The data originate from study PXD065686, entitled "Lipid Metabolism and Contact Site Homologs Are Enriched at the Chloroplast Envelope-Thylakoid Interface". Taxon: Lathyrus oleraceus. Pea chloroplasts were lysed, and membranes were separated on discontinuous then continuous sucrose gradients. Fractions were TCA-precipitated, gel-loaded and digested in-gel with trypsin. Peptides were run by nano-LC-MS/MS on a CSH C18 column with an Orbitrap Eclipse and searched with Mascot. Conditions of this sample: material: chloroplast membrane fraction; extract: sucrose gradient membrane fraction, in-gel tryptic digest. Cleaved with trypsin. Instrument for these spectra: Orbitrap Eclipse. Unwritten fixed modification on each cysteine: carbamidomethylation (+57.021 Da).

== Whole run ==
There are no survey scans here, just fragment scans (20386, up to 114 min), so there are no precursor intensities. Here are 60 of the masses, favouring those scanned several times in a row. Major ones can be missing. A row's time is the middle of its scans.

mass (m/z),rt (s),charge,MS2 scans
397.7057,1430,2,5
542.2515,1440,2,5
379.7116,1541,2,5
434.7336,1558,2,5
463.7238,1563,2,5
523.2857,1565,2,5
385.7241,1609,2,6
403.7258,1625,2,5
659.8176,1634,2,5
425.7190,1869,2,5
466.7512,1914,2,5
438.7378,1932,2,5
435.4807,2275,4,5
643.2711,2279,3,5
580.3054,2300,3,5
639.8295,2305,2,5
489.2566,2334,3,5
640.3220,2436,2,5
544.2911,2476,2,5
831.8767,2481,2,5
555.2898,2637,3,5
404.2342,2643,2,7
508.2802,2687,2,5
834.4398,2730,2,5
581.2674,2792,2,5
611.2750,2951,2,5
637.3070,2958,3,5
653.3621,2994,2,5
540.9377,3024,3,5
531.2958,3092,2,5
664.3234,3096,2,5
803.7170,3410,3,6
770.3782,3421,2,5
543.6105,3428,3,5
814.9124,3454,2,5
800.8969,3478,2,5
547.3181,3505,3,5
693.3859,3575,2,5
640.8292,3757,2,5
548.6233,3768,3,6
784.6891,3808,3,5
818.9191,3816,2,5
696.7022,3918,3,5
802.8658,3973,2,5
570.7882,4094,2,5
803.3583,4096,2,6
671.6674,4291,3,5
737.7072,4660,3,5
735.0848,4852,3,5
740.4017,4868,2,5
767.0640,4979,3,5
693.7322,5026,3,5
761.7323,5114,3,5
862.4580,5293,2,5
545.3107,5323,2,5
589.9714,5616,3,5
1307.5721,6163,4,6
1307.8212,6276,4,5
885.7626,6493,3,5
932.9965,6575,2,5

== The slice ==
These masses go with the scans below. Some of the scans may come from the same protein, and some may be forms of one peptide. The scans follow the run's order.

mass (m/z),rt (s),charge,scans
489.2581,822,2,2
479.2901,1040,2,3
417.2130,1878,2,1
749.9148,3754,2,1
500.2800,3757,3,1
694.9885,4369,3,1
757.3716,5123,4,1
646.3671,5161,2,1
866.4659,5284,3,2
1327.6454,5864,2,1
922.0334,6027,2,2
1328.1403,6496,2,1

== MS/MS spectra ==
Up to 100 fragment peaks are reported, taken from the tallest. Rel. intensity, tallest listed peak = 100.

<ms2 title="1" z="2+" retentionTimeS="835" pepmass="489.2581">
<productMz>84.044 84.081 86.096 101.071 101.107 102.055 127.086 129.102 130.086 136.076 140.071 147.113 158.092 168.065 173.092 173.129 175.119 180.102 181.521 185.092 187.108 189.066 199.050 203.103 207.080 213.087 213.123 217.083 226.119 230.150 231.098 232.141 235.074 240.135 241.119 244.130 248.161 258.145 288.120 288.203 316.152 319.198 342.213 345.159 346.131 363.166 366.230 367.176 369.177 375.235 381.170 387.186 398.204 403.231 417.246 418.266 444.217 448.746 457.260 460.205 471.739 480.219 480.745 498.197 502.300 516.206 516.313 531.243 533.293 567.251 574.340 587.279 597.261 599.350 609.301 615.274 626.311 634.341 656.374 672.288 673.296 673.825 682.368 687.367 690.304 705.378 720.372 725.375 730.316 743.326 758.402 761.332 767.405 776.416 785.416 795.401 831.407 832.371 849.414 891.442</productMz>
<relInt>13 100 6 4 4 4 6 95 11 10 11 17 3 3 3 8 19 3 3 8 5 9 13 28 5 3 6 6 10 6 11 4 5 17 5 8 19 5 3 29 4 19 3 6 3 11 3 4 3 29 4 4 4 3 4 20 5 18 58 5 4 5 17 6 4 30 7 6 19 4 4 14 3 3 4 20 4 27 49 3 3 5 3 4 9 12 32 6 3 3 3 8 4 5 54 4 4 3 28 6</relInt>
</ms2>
First choice: KEGM(ox)VELR [firm]
What each peak is: 175.119 y1; 288.203 y2; 417.246 y3; 516.313 y4; 720.372 y6; 849.414 y7; 258.145 b2; 158.092 y1-NH3; 599.350 y5-CH4SO; 656.374 y6-CH4SO; 785.416 y7-CH4SO; 831.407 y7-H2O; 240.135 b2-H2O; 241.119 b2-NH3; 398.204 b4-CH4SO; 626.311 b6-CH4SO; 101.107 a1; 230.150 a2; 457.260 precursor-CH4SO++; 480.745 precursor-NH3++; 84.044 imm. E-H2O; 84.081 imm. K-NH3; 86.096 imm. L/I; 102.055 imm. E

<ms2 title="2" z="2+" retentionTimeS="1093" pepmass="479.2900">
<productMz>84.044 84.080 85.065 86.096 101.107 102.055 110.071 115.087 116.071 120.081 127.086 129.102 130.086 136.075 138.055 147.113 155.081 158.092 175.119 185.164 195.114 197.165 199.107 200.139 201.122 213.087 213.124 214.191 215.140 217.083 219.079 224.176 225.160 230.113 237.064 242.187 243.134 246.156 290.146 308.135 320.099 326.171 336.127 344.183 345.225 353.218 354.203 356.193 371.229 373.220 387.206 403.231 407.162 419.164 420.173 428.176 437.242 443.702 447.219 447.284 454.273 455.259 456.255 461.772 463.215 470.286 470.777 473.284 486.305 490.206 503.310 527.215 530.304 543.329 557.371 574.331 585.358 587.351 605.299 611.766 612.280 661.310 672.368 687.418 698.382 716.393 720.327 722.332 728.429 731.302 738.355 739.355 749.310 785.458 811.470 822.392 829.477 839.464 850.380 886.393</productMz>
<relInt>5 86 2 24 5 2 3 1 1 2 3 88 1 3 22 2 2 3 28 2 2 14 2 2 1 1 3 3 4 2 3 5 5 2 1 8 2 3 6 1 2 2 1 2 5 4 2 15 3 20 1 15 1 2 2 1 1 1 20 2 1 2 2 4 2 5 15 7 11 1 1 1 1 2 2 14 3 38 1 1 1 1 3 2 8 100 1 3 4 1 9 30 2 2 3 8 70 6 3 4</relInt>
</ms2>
First choice: KLETLPTR [firm]
What each peak is: 175.119 y1; 373.220 y3; 486.305 y4; 587.351 y5; 716.393 y6; 829.477 y7; 242.187 b2; 371.229 b3; 585.358 b5; 158.092 y1-NH3; 356.193 y3-NH3; 698.382 y6-H2O; 811.470 y7-H2O; 224.176 b2-H2O; 225.160 b2-NH3; 353.218 b3-H2O; 354.203 b3-NH3; 101.107 a1; 214.191 a2; 470.286 precursor-H2O++; 470.777 precursor-NH3++; 199.107 internal-PT; 215.140 internal-TL; 243.134 internal-LE; 326.171 internal-LET-H2O; 344.183 internal-LET; 84.044 imm. E-H2O; 84.080 imm. K-NH3; 86.096 imm. L/I; 102.055 imm. E

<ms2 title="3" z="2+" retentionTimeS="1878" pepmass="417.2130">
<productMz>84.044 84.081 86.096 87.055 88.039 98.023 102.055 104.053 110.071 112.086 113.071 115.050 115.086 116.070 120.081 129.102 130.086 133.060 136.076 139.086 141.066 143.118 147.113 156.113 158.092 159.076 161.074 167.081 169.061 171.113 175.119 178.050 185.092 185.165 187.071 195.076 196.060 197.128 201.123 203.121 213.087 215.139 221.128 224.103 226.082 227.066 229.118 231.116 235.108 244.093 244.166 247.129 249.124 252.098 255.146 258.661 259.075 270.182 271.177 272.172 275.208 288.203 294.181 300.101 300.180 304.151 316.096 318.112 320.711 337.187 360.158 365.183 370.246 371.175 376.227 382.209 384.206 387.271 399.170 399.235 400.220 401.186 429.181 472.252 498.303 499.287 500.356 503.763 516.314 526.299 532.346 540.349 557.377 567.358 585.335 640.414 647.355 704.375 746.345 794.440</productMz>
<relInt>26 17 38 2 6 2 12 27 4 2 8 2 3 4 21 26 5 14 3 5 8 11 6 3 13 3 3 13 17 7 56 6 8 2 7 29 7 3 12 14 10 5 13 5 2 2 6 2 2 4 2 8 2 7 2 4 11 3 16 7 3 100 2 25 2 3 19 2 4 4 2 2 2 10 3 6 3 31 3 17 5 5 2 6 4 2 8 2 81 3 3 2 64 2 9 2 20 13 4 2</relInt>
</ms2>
Against scan 1, the neutral mass is about 144.09 Da lighter. Recurring here: scan 1's y1, y2 and y4.
First choice: EGMVELR [firm]
What each peak is: 175.119 y1; 288.203 y2; 516.314 y4; 258.661 y4++; 647.355 y5; 704.375 y6; 187.071 b2; 318.112 b3; 158.092 y1-NH3; 271.177 y2-NH3; 399.235 y3-H2O; 400.220 y3-NH3; 498.303 y4-H2O; 499.287 y4-NH3; 169.061 b2-H2O; 300.101 b3-H2O; 399.170 b4-H2O; 102.055 a1; 159.076 a2; 201.123 internal-VE-CO; 203.121 internal-MV-CO; 229.118 internal-VE; 231.116 internal-MV; 360.158 internal-MVE; 84.044 imm. E-H2O; 86.096 imm. L/I; 104.053 imm. M; 112.086 imm. R-NH3

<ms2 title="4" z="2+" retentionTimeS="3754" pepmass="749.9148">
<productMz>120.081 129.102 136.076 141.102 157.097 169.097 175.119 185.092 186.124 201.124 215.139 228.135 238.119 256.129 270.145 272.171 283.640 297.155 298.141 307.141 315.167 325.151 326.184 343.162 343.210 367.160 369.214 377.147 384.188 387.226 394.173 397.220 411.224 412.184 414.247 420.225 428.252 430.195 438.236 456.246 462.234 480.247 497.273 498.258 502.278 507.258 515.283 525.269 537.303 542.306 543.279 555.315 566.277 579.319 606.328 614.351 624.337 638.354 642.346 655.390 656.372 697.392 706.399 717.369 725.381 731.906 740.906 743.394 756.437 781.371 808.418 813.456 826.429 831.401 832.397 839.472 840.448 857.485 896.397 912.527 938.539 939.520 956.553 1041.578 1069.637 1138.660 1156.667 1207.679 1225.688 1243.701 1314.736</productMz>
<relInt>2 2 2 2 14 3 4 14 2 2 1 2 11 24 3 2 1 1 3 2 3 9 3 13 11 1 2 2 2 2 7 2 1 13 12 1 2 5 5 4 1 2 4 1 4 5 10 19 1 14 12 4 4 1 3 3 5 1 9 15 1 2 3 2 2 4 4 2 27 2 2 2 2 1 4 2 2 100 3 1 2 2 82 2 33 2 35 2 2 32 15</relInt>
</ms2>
First choice: SPASSLVTTIQAPAR [firm]
What each peak is: 175.119 y1; 343.210 y3; 414.247 y4; 542.306 y5; 655.390 y6; 756.437 y7; 857.485 y8; 956.553 y9; 1069.637 y10; 1156.667 y11; 1243.701 y12; 1314.736 y13; 706.399 y14++; 185.092 b2; 256.129 b3; 343.162 b4; 430.195 b5; 543.279 b6; 642.346 b7; 743.394 b8; 326.184 y3-NH3; 397.220 y4-NH3; 839.472 y8-H2O; 938.539 y9-H2O; 1138.660 y11-H2O; 1225.688 y12-H2O; 697.392 y14-H2O++; 238.119 b3-H2O; 325.151 b4-H2O; 412.184 b5-H2O; 525.269 b6-H2O; 624.337 b7-H2O; 725.381 b8-H2O; 826.429 b9-H2O; 939.520 b10-H2O; 157.097 a2; 228.135 a3; 315.167 a4; 515.283 a6; 614.351 a7; 740.906 precursor-H2O++; 141.102 internal-PA-CO; 169.097 internal-PA; 201.124 internal-SL; 215.139 internal-TI; 297.155 internal-QAP; 387.226 internal-SSLV; 456.246 internal-PASSL; 555.315 internal-PASSLV

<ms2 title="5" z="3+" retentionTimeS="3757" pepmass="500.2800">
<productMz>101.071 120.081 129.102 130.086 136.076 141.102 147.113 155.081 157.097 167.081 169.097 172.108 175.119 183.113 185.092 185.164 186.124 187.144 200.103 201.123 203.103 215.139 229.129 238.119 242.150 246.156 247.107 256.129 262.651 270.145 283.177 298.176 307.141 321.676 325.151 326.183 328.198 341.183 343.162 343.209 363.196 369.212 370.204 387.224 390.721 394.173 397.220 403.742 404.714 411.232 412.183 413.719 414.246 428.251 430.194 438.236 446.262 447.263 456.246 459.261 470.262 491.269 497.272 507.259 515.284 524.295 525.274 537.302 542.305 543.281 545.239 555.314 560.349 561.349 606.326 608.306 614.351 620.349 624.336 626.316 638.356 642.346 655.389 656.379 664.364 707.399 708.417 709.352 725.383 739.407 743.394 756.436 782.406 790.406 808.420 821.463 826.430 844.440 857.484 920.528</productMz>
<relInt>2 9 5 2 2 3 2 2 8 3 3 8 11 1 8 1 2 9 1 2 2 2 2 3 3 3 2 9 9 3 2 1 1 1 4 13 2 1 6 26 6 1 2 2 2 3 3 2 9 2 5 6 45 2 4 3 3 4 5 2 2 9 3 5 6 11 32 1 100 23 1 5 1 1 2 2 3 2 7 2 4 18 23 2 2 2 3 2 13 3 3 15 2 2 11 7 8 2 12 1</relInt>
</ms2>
Same neutral mass as scan 4, at another charge and at about the same time. Shared peaks include that scan's b8, y1, y3, y4, y5, y6, y7 and y8.
First choice: SPASSLVTTIQAPAR [firm]
What each peak is: 175.119 y1; 246.156 y2; 343.209 y3; 172.108 y3++; 414.246 y4; 542.305 y5; 655.389 y6; 328.198 y6++; 756.436 y7; 857.484 y8; 185.092 b2; 256.129 b3; 343.162 b4; 430.194 b5; 543.281 b6; 642.346 b7; 743.394 b8; 844.440 b9; 229.129 y2-NH3; 326.183 y3-NH3; 397.220 y4-NH3; 739.407 y7-NH3; 470.262 y9-NH3++; 167.081 b2-H2O; 238.119 b3-H2O; 325.151 b4-H2O; 412.183 b5-H2O; 624.336 b7-H2O; 725.383 b8-H2O; 826.430 b9-H2O; 157.097 a2; 515.284 a6; 614.351 a7; 141.102 internal-PA-CO; 169.097 internal-PA; 183.113 internal-SL-H2O; 187.144 internal-TI-CO; 200.103 internal-QA; 201.123 internal-SL; 203.103 internal-TT; 215.139 internal-TI; 242.150 internal-IQ; 387.224 internal-SSLV; 456.246 internal-PASSL; 555.314 internal-PASSLV; 101.071 imm. Q

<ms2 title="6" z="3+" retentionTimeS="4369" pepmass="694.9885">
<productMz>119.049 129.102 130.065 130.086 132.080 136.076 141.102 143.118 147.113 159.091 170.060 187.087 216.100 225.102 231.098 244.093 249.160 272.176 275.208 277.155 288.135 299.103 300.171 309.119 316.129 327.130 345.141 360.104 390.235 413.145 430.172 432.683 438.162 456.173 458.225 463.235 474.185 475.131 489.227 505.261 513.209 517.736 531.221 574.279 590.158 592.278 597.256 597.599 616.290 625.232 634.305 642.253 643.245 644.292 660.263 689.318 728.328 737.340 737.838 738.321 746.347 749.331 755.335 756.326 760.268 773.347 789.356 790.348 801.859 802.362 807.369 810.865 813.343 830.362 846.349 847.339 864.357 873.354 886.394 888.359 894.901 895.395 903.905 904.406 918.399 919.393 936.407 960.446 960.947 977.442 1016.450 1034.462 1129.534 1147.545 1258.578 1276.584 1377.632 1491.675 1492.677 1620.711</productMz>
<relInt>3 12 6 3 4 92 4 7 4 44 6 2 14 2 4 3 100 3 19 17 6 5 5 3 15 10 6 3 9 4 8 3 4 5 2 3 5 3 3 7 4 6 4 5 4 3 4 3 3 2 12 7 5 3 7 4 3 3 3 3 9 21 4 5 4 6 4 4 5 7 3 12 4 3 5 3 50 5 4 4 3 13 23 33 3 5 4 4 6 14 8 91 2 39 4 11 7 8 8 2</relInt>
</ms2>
First choice: YLWENTEIGIDDEDDKK [firm]
What each peak is: 147.113 y1; 275.208 y2; 390.235 y3; 505.261 y4; 634.305 y5; 749.331 y6; 864.357 y7; 432.683 y7++; 977.442 y8; 489.227 y8++; 1034.462 y9; 517.736 y9++; 1147.545 y10; 574.279 y10++; 1276.584 y11; 1377.632 y12; 689.318 y12++; 1491.675 y13; 746.347 y13++; 1620.711 y14; 810.865 y14++; 903.905 y15++; 960.446 y16++; 277.155 b2; 463.235 b3; 592.278 b4; 807.369 b6; 936.407 b7; 129.102 y1-H2O; 130.086 y1-NH3; 616.290 y5-H2O; 846.349 y7-H2O; 847.339 y7-NH3; 1016.450 y9-H2O; 1129.534 y10-H2O; 1258.578 y11-H2O; 737.340 y13-H2O++; 737.838 y13-NH3++; 801.859 y14-H2O++; 894.901 y15-H2O++; 895.395 y15-NH3++; 789.356 b6-H2O; 790.348 b6-NH3; 918.399 b7-H2O; 919.393 b7-NH3; 249.160 a2; 216.100 internal-NT; 231.098 internal-TE; 244.093 internal-EN; 272.176 internal-LW-CO; 288.135 internal-WE-CO; 300.171 internal-LW; 316.129 internal-WE; 327.130 internal-ENT-H2O; 345.141 internal-ENT; 360.104 internal-DDE; 430.172 internal-WEN; 458.225 internal-NTEI; 474.185 internal-ENTE; 475.131 internal-DDED; 531.221 internal-WENT; 136.076 imm. Y; 159.091 imm. W; 802.362 y14-H2O++ isotope; 904.406 y15++ isotope; 960.947 y16++ isotope; 1492.677 y13 isotope

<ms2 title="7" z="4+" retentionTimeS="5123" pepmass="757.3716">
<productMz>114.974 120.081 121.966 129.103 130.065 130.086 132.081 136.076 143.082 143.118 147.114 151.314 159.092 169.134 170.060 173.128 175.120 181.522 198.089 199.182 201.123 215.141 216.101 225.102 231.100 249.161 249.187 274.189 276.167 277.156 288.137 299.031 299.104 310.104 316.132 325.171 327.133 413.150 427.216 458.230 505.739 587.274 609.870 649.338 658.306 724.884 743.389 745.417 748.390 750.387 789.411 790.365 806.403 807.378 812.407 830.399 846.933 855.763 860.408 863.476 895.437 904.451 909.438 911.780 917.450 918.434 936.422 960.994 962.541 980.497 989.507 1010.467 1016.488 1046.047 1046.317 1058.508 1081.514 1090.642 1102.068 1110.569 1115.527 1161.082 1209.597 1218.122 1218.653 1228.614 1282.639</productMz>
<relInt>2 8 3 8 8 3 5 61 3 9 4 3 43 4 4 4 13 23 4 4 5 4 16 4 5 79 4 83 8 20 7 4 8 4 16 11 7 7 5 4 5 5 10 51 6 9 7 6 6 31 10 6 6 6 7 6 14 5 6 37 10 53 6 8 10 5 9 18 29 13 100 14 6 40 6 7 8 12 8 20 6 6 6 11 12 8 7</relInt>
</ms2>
Against scan 6, this peptide measures about 943.51 Da heavier. The peaks in common include that scan's b2, b6 and b7. Moved by the same mass, divided by the ion's charge: scan 6's y1 to 1090.642 (y9 here), y7++ to 904.451 (y15++ here), y8++ to 960.994 (y16++ here), y9++ to 989.507 (y17++ here), y10++ to 1046.047 (y18++ here).
First choice: YLWENTEIGIDDEDDKKVLTPYDVR [firm]
What each peak is: 175.120 y1; 274.189 y2; 649.338 y5; 325.171 y5++; 750.387 y6; 863.476 y7; 962.541 y8; 1090.642 y9; 609.870 y10++; 724.884 y12++; 789.411 y13++; 846.933 y14++; 904.451 y15++; 960.994 y16++; 989.507 y17++; 1046.047 y18++; 1110.569 y19++; 1161.082 y20++; 1218.122 y21++; 812.407 y21+++; 1282.639 y22++; 917.450 y23+++; 277.156 b2; 807.378 b6; 936.422 b7; 918.434 b23+++; 895.437 y15-H2O++; 980.497 y17-H2O++; 1102.068 y19-NH3++; 1209.597 y21-NH3++; 790.365 b6-NH3; 249.161 a2; 198.089 internal-NT-H2O; 215.141 internal-LT; 216.101 internal-NT; 231.100 internal-TE; 288.137 internal-WE-CO; 316.132 internal-WE; 458.230 internal-NTEI; 136.076 imm. Y; 159.092 imm. W

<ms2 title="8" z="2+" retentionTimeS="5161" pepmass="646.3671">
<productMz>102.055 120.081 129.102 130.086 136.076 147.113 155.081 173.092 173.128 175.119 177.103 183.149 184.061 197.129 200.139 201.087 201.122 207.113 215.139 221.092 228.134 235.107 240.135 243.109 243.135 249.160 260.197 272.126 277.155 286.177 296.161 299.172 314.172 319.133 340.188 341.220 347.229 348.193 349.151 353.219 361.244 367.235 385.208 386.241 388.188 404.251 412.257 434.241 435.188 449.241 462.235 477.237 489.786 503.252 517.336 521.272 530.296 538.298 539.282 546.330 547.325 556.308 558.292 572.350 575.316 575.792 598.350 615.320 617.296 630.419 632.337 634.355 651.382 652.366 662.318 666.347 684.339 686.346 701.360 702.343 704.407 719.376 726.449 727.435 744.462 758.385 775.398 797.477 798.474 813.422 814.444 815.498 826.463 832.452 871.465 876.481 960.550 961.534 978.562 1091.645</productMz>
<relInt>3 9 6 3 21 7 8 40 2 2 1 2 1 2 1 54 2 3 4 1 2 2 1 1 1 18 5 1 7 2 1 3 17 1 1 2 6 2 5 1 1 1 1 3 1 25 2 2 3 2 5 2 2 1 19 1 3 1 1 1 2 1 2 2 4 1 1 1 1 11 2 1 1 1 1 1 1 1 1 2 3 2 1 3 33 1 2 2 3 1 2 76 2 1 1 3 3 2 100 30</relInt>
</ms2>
First choice: AEIYANLLGSLK [firm]
What each peak is: 147.113 y1; 260.197 y2; 347.229 y3; 404.251 y4; 517.336 y5; 630.419 y6; 744.462 y7; 815.498 y8; 978.562 y9; 489.786 y9++; 1091.645 y10; 546.330 y10++; 201.087 b2; 314.172 b3; 477.237 b4; 662.318 b6; 775.398 b7; 129.102 y1-H2O; 130.086 y1-NH3; 386.241 y4-H2O; 726.449 y7-H2O; 727.435 y7-NH3; 798.474 y8-NH3; 960.550 y9-H2O; 961.534 y9-NH3; 296.161 b3-H2O; 871.465 b8-NH3; 173.092 a2; 286.177 a3; 449.241 a4; 173.128 internal-SL-CO; 200.139 internal-NL-CO; 201.122 internal-SL; 207.113 internal-YA-CO; 215.139 internal-EI-CO; 228.134 internal-NL; 235.107 internal-YA; 243.135 internal-EI; 249.160 internal-IY-CO; 277.155 internal-IY; 299.172 internal-ANL; 341.220 internal-NLL; 348.193 internal-IYA; 349.151 internal-YAN; 412.257 internal-ANLL; 462.235 internal-IYAN; 102.055 imm. E; 136.076 imm. Y

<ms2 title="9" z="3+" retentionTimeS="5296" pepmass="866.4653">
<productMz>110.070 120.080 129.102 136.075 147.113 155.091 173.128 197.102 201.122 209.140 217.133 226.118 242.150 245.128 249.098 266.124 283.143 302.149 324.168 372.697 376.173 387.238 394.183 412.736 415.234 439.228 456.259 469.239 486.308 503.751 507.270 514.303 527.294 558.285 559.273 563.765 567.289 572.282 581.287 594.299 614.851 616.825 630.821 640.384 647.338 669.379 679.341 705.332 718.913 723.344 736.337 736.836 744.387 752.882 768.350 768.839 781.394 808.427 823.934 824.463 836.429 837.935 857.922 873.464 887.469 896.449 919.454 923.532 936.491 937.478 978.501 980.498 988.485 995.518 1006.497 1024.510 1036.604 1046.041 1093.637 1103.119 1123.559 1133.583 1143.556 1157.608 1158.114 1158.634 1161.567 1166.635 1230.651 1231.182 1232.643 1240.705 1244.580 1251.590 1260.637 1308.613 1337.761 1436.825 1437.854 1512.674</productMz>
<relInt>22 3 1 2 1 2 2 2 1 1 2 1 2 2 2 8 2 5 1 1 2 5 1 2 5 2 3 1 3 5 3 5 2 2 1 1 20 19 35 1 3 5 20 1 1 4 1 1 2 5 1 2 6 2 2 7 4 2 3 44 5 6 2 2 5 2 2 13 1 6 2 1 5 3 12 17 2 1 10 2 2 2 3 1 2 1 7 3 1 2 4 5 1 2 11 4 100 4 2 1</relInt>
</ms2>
First choice: HQQLSELTSHVPFGIVPSLAPSPR [firm]
What each peak is: 456.259 y4; 527.294 y5; 640.384 y6; 824.463 y8; 412.736 y8++; 923.532 y9; 1036.604 y10; 1093.637 y11; 1240.705 y12; 1337.761 y13; 669.379 y13++; 1436.825 y14; 718.913 y14++; 1166.635 y22++; 1230.651 y23++; 266.124 b2; 394.183 b3; 507.270 b4; 594.299 b5; 723.344 b6; 836.429 b7; 937.478 b8; 469.239 b8++; 1024.510 b9; 1161.567 b10; 581.287 b10++; 1260.637 b11; 630.821 b11++; 679.341 b12++; 752.882 b13++; 781.394 b14++; 837.935 b15++; 887.469 b16++; 439.228 y4-NH3; 1158.114 y22-NH3++; 249.098 b2-NH3; 376.173 b3-H2O; 245.128 b4-H2O++; 705.332 b6-H2O; 919.454 b8-H2O; 1006.497 b9-H2O; 503.751 b9-H2O++; 1143.556 b10-H2O; 572.282 b10-H2O++; 808.427 a7; 1232.643 a11; 173.128 internal-LS-CO; 201.122 internal-LS; 242.150 internal-QL; 302.149 internal-PFG; 324.168 internal-SHV; 415.234 internal-PFGI; 514.303 internal-PFGIV; 110.070 imm. H; 120.080 imm. F

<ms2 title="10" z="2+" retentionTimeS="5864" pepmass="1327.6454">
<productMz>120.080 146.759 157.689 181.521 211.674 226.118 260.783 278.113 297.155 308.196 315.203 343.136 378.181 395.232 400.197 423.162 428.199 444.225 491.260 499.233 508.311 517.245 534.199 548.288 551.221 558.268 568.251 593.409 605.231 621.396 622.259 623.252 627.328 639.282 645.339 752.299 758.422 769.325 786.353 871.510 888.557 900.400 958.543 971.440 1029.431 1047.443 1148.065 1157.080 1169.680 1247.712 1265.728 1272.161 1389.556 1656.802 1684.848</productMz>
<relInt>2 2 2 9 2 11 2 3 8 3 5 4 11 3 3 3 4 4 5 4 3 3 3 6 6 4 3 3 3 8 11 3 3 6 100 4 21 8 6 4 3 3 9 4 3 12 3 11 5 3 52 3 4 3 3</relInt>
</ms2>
First choice: NGGNPQAFNATDSDPPLSLLPGLCAK [firm]
What each peak is: 378.181 y3; 491.260 y4; 548.288 y5; 645.339 y6; 758.422 y7; 871.510 y8; 958.543 y9; 1265.728 y12; 343.136 b4; 568.251 b6; 639.282 b7; 786.353 b8; 900.400 b9; 971.440 b10; 1389.556 b14; 1247.712 y12-H2O; 1148.065 y22-NH3++; 423.162 b5-NH3; 551.221 b6-NH3; 622.259 b7-NH3; 769.325 b8-NH3; 226.118 internal-PQ; 297.155 internal-PQA; 308.196 internal-PPL; 395.232 internal-PPLS; 428.199 internal-PGLC; 444.225 internal-PQAF; 499.233 internal-PGLCA; 508.311 internal-PPLSL; 558.268 internal-PQAFN; 621.396 internal-PPLSLL; 120.080 imm. F

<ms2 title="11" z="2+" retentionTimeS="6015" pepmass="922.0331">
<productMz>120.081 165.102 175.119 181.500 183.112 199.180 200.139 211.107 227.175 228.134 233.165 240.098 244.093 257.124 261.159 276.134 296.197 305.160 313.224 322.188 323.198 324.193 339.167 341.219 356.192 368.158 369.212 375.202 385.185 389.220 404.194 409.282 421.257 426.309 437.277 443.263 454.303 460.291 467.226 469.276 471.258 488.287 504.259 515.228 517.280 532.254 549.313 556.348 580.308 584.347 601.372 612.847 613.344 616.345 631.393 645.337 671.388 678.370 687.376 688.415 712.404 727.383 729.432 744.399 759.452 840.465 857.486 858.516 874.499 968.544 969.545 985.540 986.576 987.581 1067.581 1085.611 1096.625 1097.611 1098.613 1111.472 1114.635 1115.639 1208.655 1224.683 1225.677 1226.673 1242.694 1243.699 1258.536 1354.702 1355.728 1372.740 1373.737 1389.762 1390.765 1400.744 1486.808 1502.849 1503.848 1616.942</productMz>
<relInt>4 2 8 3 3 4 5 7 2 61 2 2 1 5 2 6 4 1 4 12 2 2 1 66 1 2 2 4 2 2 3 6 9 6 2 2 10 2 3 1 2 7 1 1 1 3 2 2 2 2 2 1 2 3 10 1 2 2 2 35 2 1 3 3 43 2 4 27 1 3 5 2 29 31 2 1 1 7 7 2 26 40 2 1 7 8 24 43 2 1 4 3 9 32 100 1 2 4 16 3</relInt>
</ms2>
First choice: LNLIFQQQVAGPIVFR [firm]
What each peak is: 175.119 y1; 322.188 y2; 421.257 y3; 631.393 y5; 688.415 y6; 759.452 y7; 858.516 y8; 986.576 y9; 1114.635 y10; 1242.694 y11; 1389.762 y12; 1502.849 y13; 228.134 b2; 341.219 b3; 454.303 b4; 601.372 b5; 729.432 b6; 857.486 b7; 985.540 b8; 305.160 y2-NH3; 671.388 y6-NH3; 969.545 y9-NH3; 1097.611 y10-NH3; 549.313 y10-NH3++; 1225.677 y11-NH3; 613.344 y11-NH3++; 1372.740 y12-NH3; 211.107 b2-NH3; 324.193 b3-NH3; 437.277 b4-NH3; 584.347 b5-NH3; 712.404 b6-NH3; 840.465 b7-NH3; 1067.581 b9-NH3; 200.139 a2; 313.224 a3; 426.309 a4; 199.180 internal-LI-CO; 227.175 internal-LI; 233.165 internal-IF-CO; 257.124 internal-QQ; 261.159 internal-IF; 276.134 internal-FQ; 356.192 internal-QQV; 385.185 internal-QQQ; 389.220 internal-IFQ; 404.194 internal-FQQ; 488.287 internal-NLIF; 517.280 internal-IFQQ; 532.254 internal-FQQQ; 120.081 imm. F; 987.581 y9 isotope; 1098.613 y10-NH3 isotope; 1226.673 y11-NH3 isotope

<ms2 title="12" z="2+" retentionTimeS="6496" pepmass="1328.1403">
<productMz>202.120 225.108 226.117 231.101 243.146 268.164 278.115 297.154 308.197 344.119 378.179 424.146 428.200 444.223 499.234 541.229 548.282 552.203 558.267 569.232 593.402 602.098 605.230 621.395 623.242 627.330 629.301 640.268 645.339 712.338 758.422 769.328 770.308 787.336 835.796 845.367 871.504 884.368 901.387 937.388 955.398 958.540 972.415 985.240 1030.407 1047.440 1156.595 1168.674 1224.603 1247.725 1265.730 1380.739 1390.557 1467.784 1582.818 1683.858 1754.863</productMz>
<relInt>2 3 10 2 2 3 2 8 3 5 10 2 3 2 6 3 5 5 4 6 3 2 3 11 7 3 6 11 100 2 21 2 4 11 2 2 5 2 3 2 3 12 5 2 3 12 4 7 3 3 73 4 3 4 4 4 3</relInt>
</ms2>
Against scan 10, this peptide measures about 0.99 Da heavier. The peaks in common include scan 10's y3, y5, y6, y7, y8, y9 and y12. Moved by the same mass: that scan's b4 to 344.119, b6 to 569.232, b7 to 640.268, b8 to 787.336, b9 to 901.387.
First choice: N(deam)GGNPQAFNATDSDPPLSLLPGLCAK [fair]; else NGGN(deam)PQAFNATDSDPPLSLLPGLCAK [speculative]
What each peak is, taking the likeliest candidate: 378.179 y3; 548.282 y5; 645.339 y6; 758.422 y7; 871.504 y8; 958.540 y9; 1168.674 y11; 1265.730 y12; 1380.739 y13; 1467.784 y14; 1582.818 y15; 1683.858 y16; 1156.595 y22++; 344.119 b4; 569.232 b6; 640.268 b7; 787.336 b8; 901.387 b9; 972.415 b10; 1390.557 b14; 1247.725 y12-H2O; 424.146 b5-NH3; 552.203 b6-NH3; 623.242 b7-NH3; 769.328 b8-H2O; 770.308 b8-NH3; 955.398 b10-NH3; 226.117 internal-PQ; 268.164 internal-LPG; 297.154 internal-PQA; 308.197 internal-PPL; 444.223 internal-PQAF; 499.234 internal-PGLCA; 558.267 internal-PQAFN; 621.395 internal-PPLSLL; 629.301 internal-PQAFNA

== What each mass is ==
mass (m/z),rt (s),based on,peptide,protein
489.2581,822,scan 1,KEGM(ox)VELR,"Protein TRIGALACTOSYLDIACYLGLYCEROL 4, chloroplastic (A0A9D5AVA2)"
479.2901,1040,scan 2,KLETLPTR,Large ribosomal subunit protein uL10c (A0A9D4X4R9)
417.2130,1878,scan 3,EGMVELR,"Protein TRIGALACTOSYLDIACYLGLYCEROL 4, chloroplastic (A0A9D5AVA2)"
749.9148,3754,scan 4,SPASSLVTTIQAPAR,Large ribosomal subunit protein uL10c (A0A9D4X4R9)
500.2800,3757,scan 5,SPASSLVTTIQAPAR,Large ribosomal subunit protein uL10c (A0A9D4X4R9)
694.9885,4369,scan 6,YLWENTEIGIDDEDDKK,"Protein TRIGALACTOSYLDIACYLGLYCEROL 4, chloroplastic (A0A9D5AVA2)"
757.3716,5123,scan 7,YLWENTEIGIDDEDDKKVLTPYDVR,"Protein TRIGALACTOSYLDIACYLGLYCEROL 4, chloroplastic (A0A9D5AVA2)"
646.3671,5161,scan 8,AEIYANLLGSLK,Large ribosomal subunit protein uL10c (A0A9D4X4R9)
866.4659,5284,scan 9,HQQLSELTSHVPFGIVPSLAPSPR,"Protein TRIGALACTOSYLDIACYLGLYCEROL 4, chloroplastic (A0A9D5AVA2)"
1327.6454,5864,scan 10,NGGNPQAFNATDSDPPLSLLPGLCAK,"Protein TRIGALACTOSYLDIACYLGLYCEROL 4, chloroplastic (A0A9D5AVA2)"
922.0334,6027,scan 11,LNLIFQQQVAGPIVFR,"Protein TRIGALACTOSYLDIACYLGLYCEROL 4, chloroplastic (A0A9D5AVA2)"
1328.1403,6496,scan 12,N(deam)GGNPQAFNATDSDPPLSLLPGLCAK (site uncertain),"Protein TRIGALACTOSYLDIACYLGLYCEROL 4, chloroplastic (A0A9D5AVA2)"

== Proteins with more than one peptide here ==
- Scans 1, 3, 6, 7, 9, 10, 11 and 12: 7 peptides of Protein TRIGALACTOSYLDIACYLGLYCEROL 4, chloroplastic (KIW84_046252, A0A9D5AVA2). These scans cover residues 48-71, 226-251, 261-285, 395-410 and 456-463 of its 467 residues.
- Scans 2, 4, 5 and 8: 3 peptides of Large ribosomal subunit protein uL10c (KIW84_040229, A0A9D4X4R9). These scans cover residues 179-213 of its 235 residues.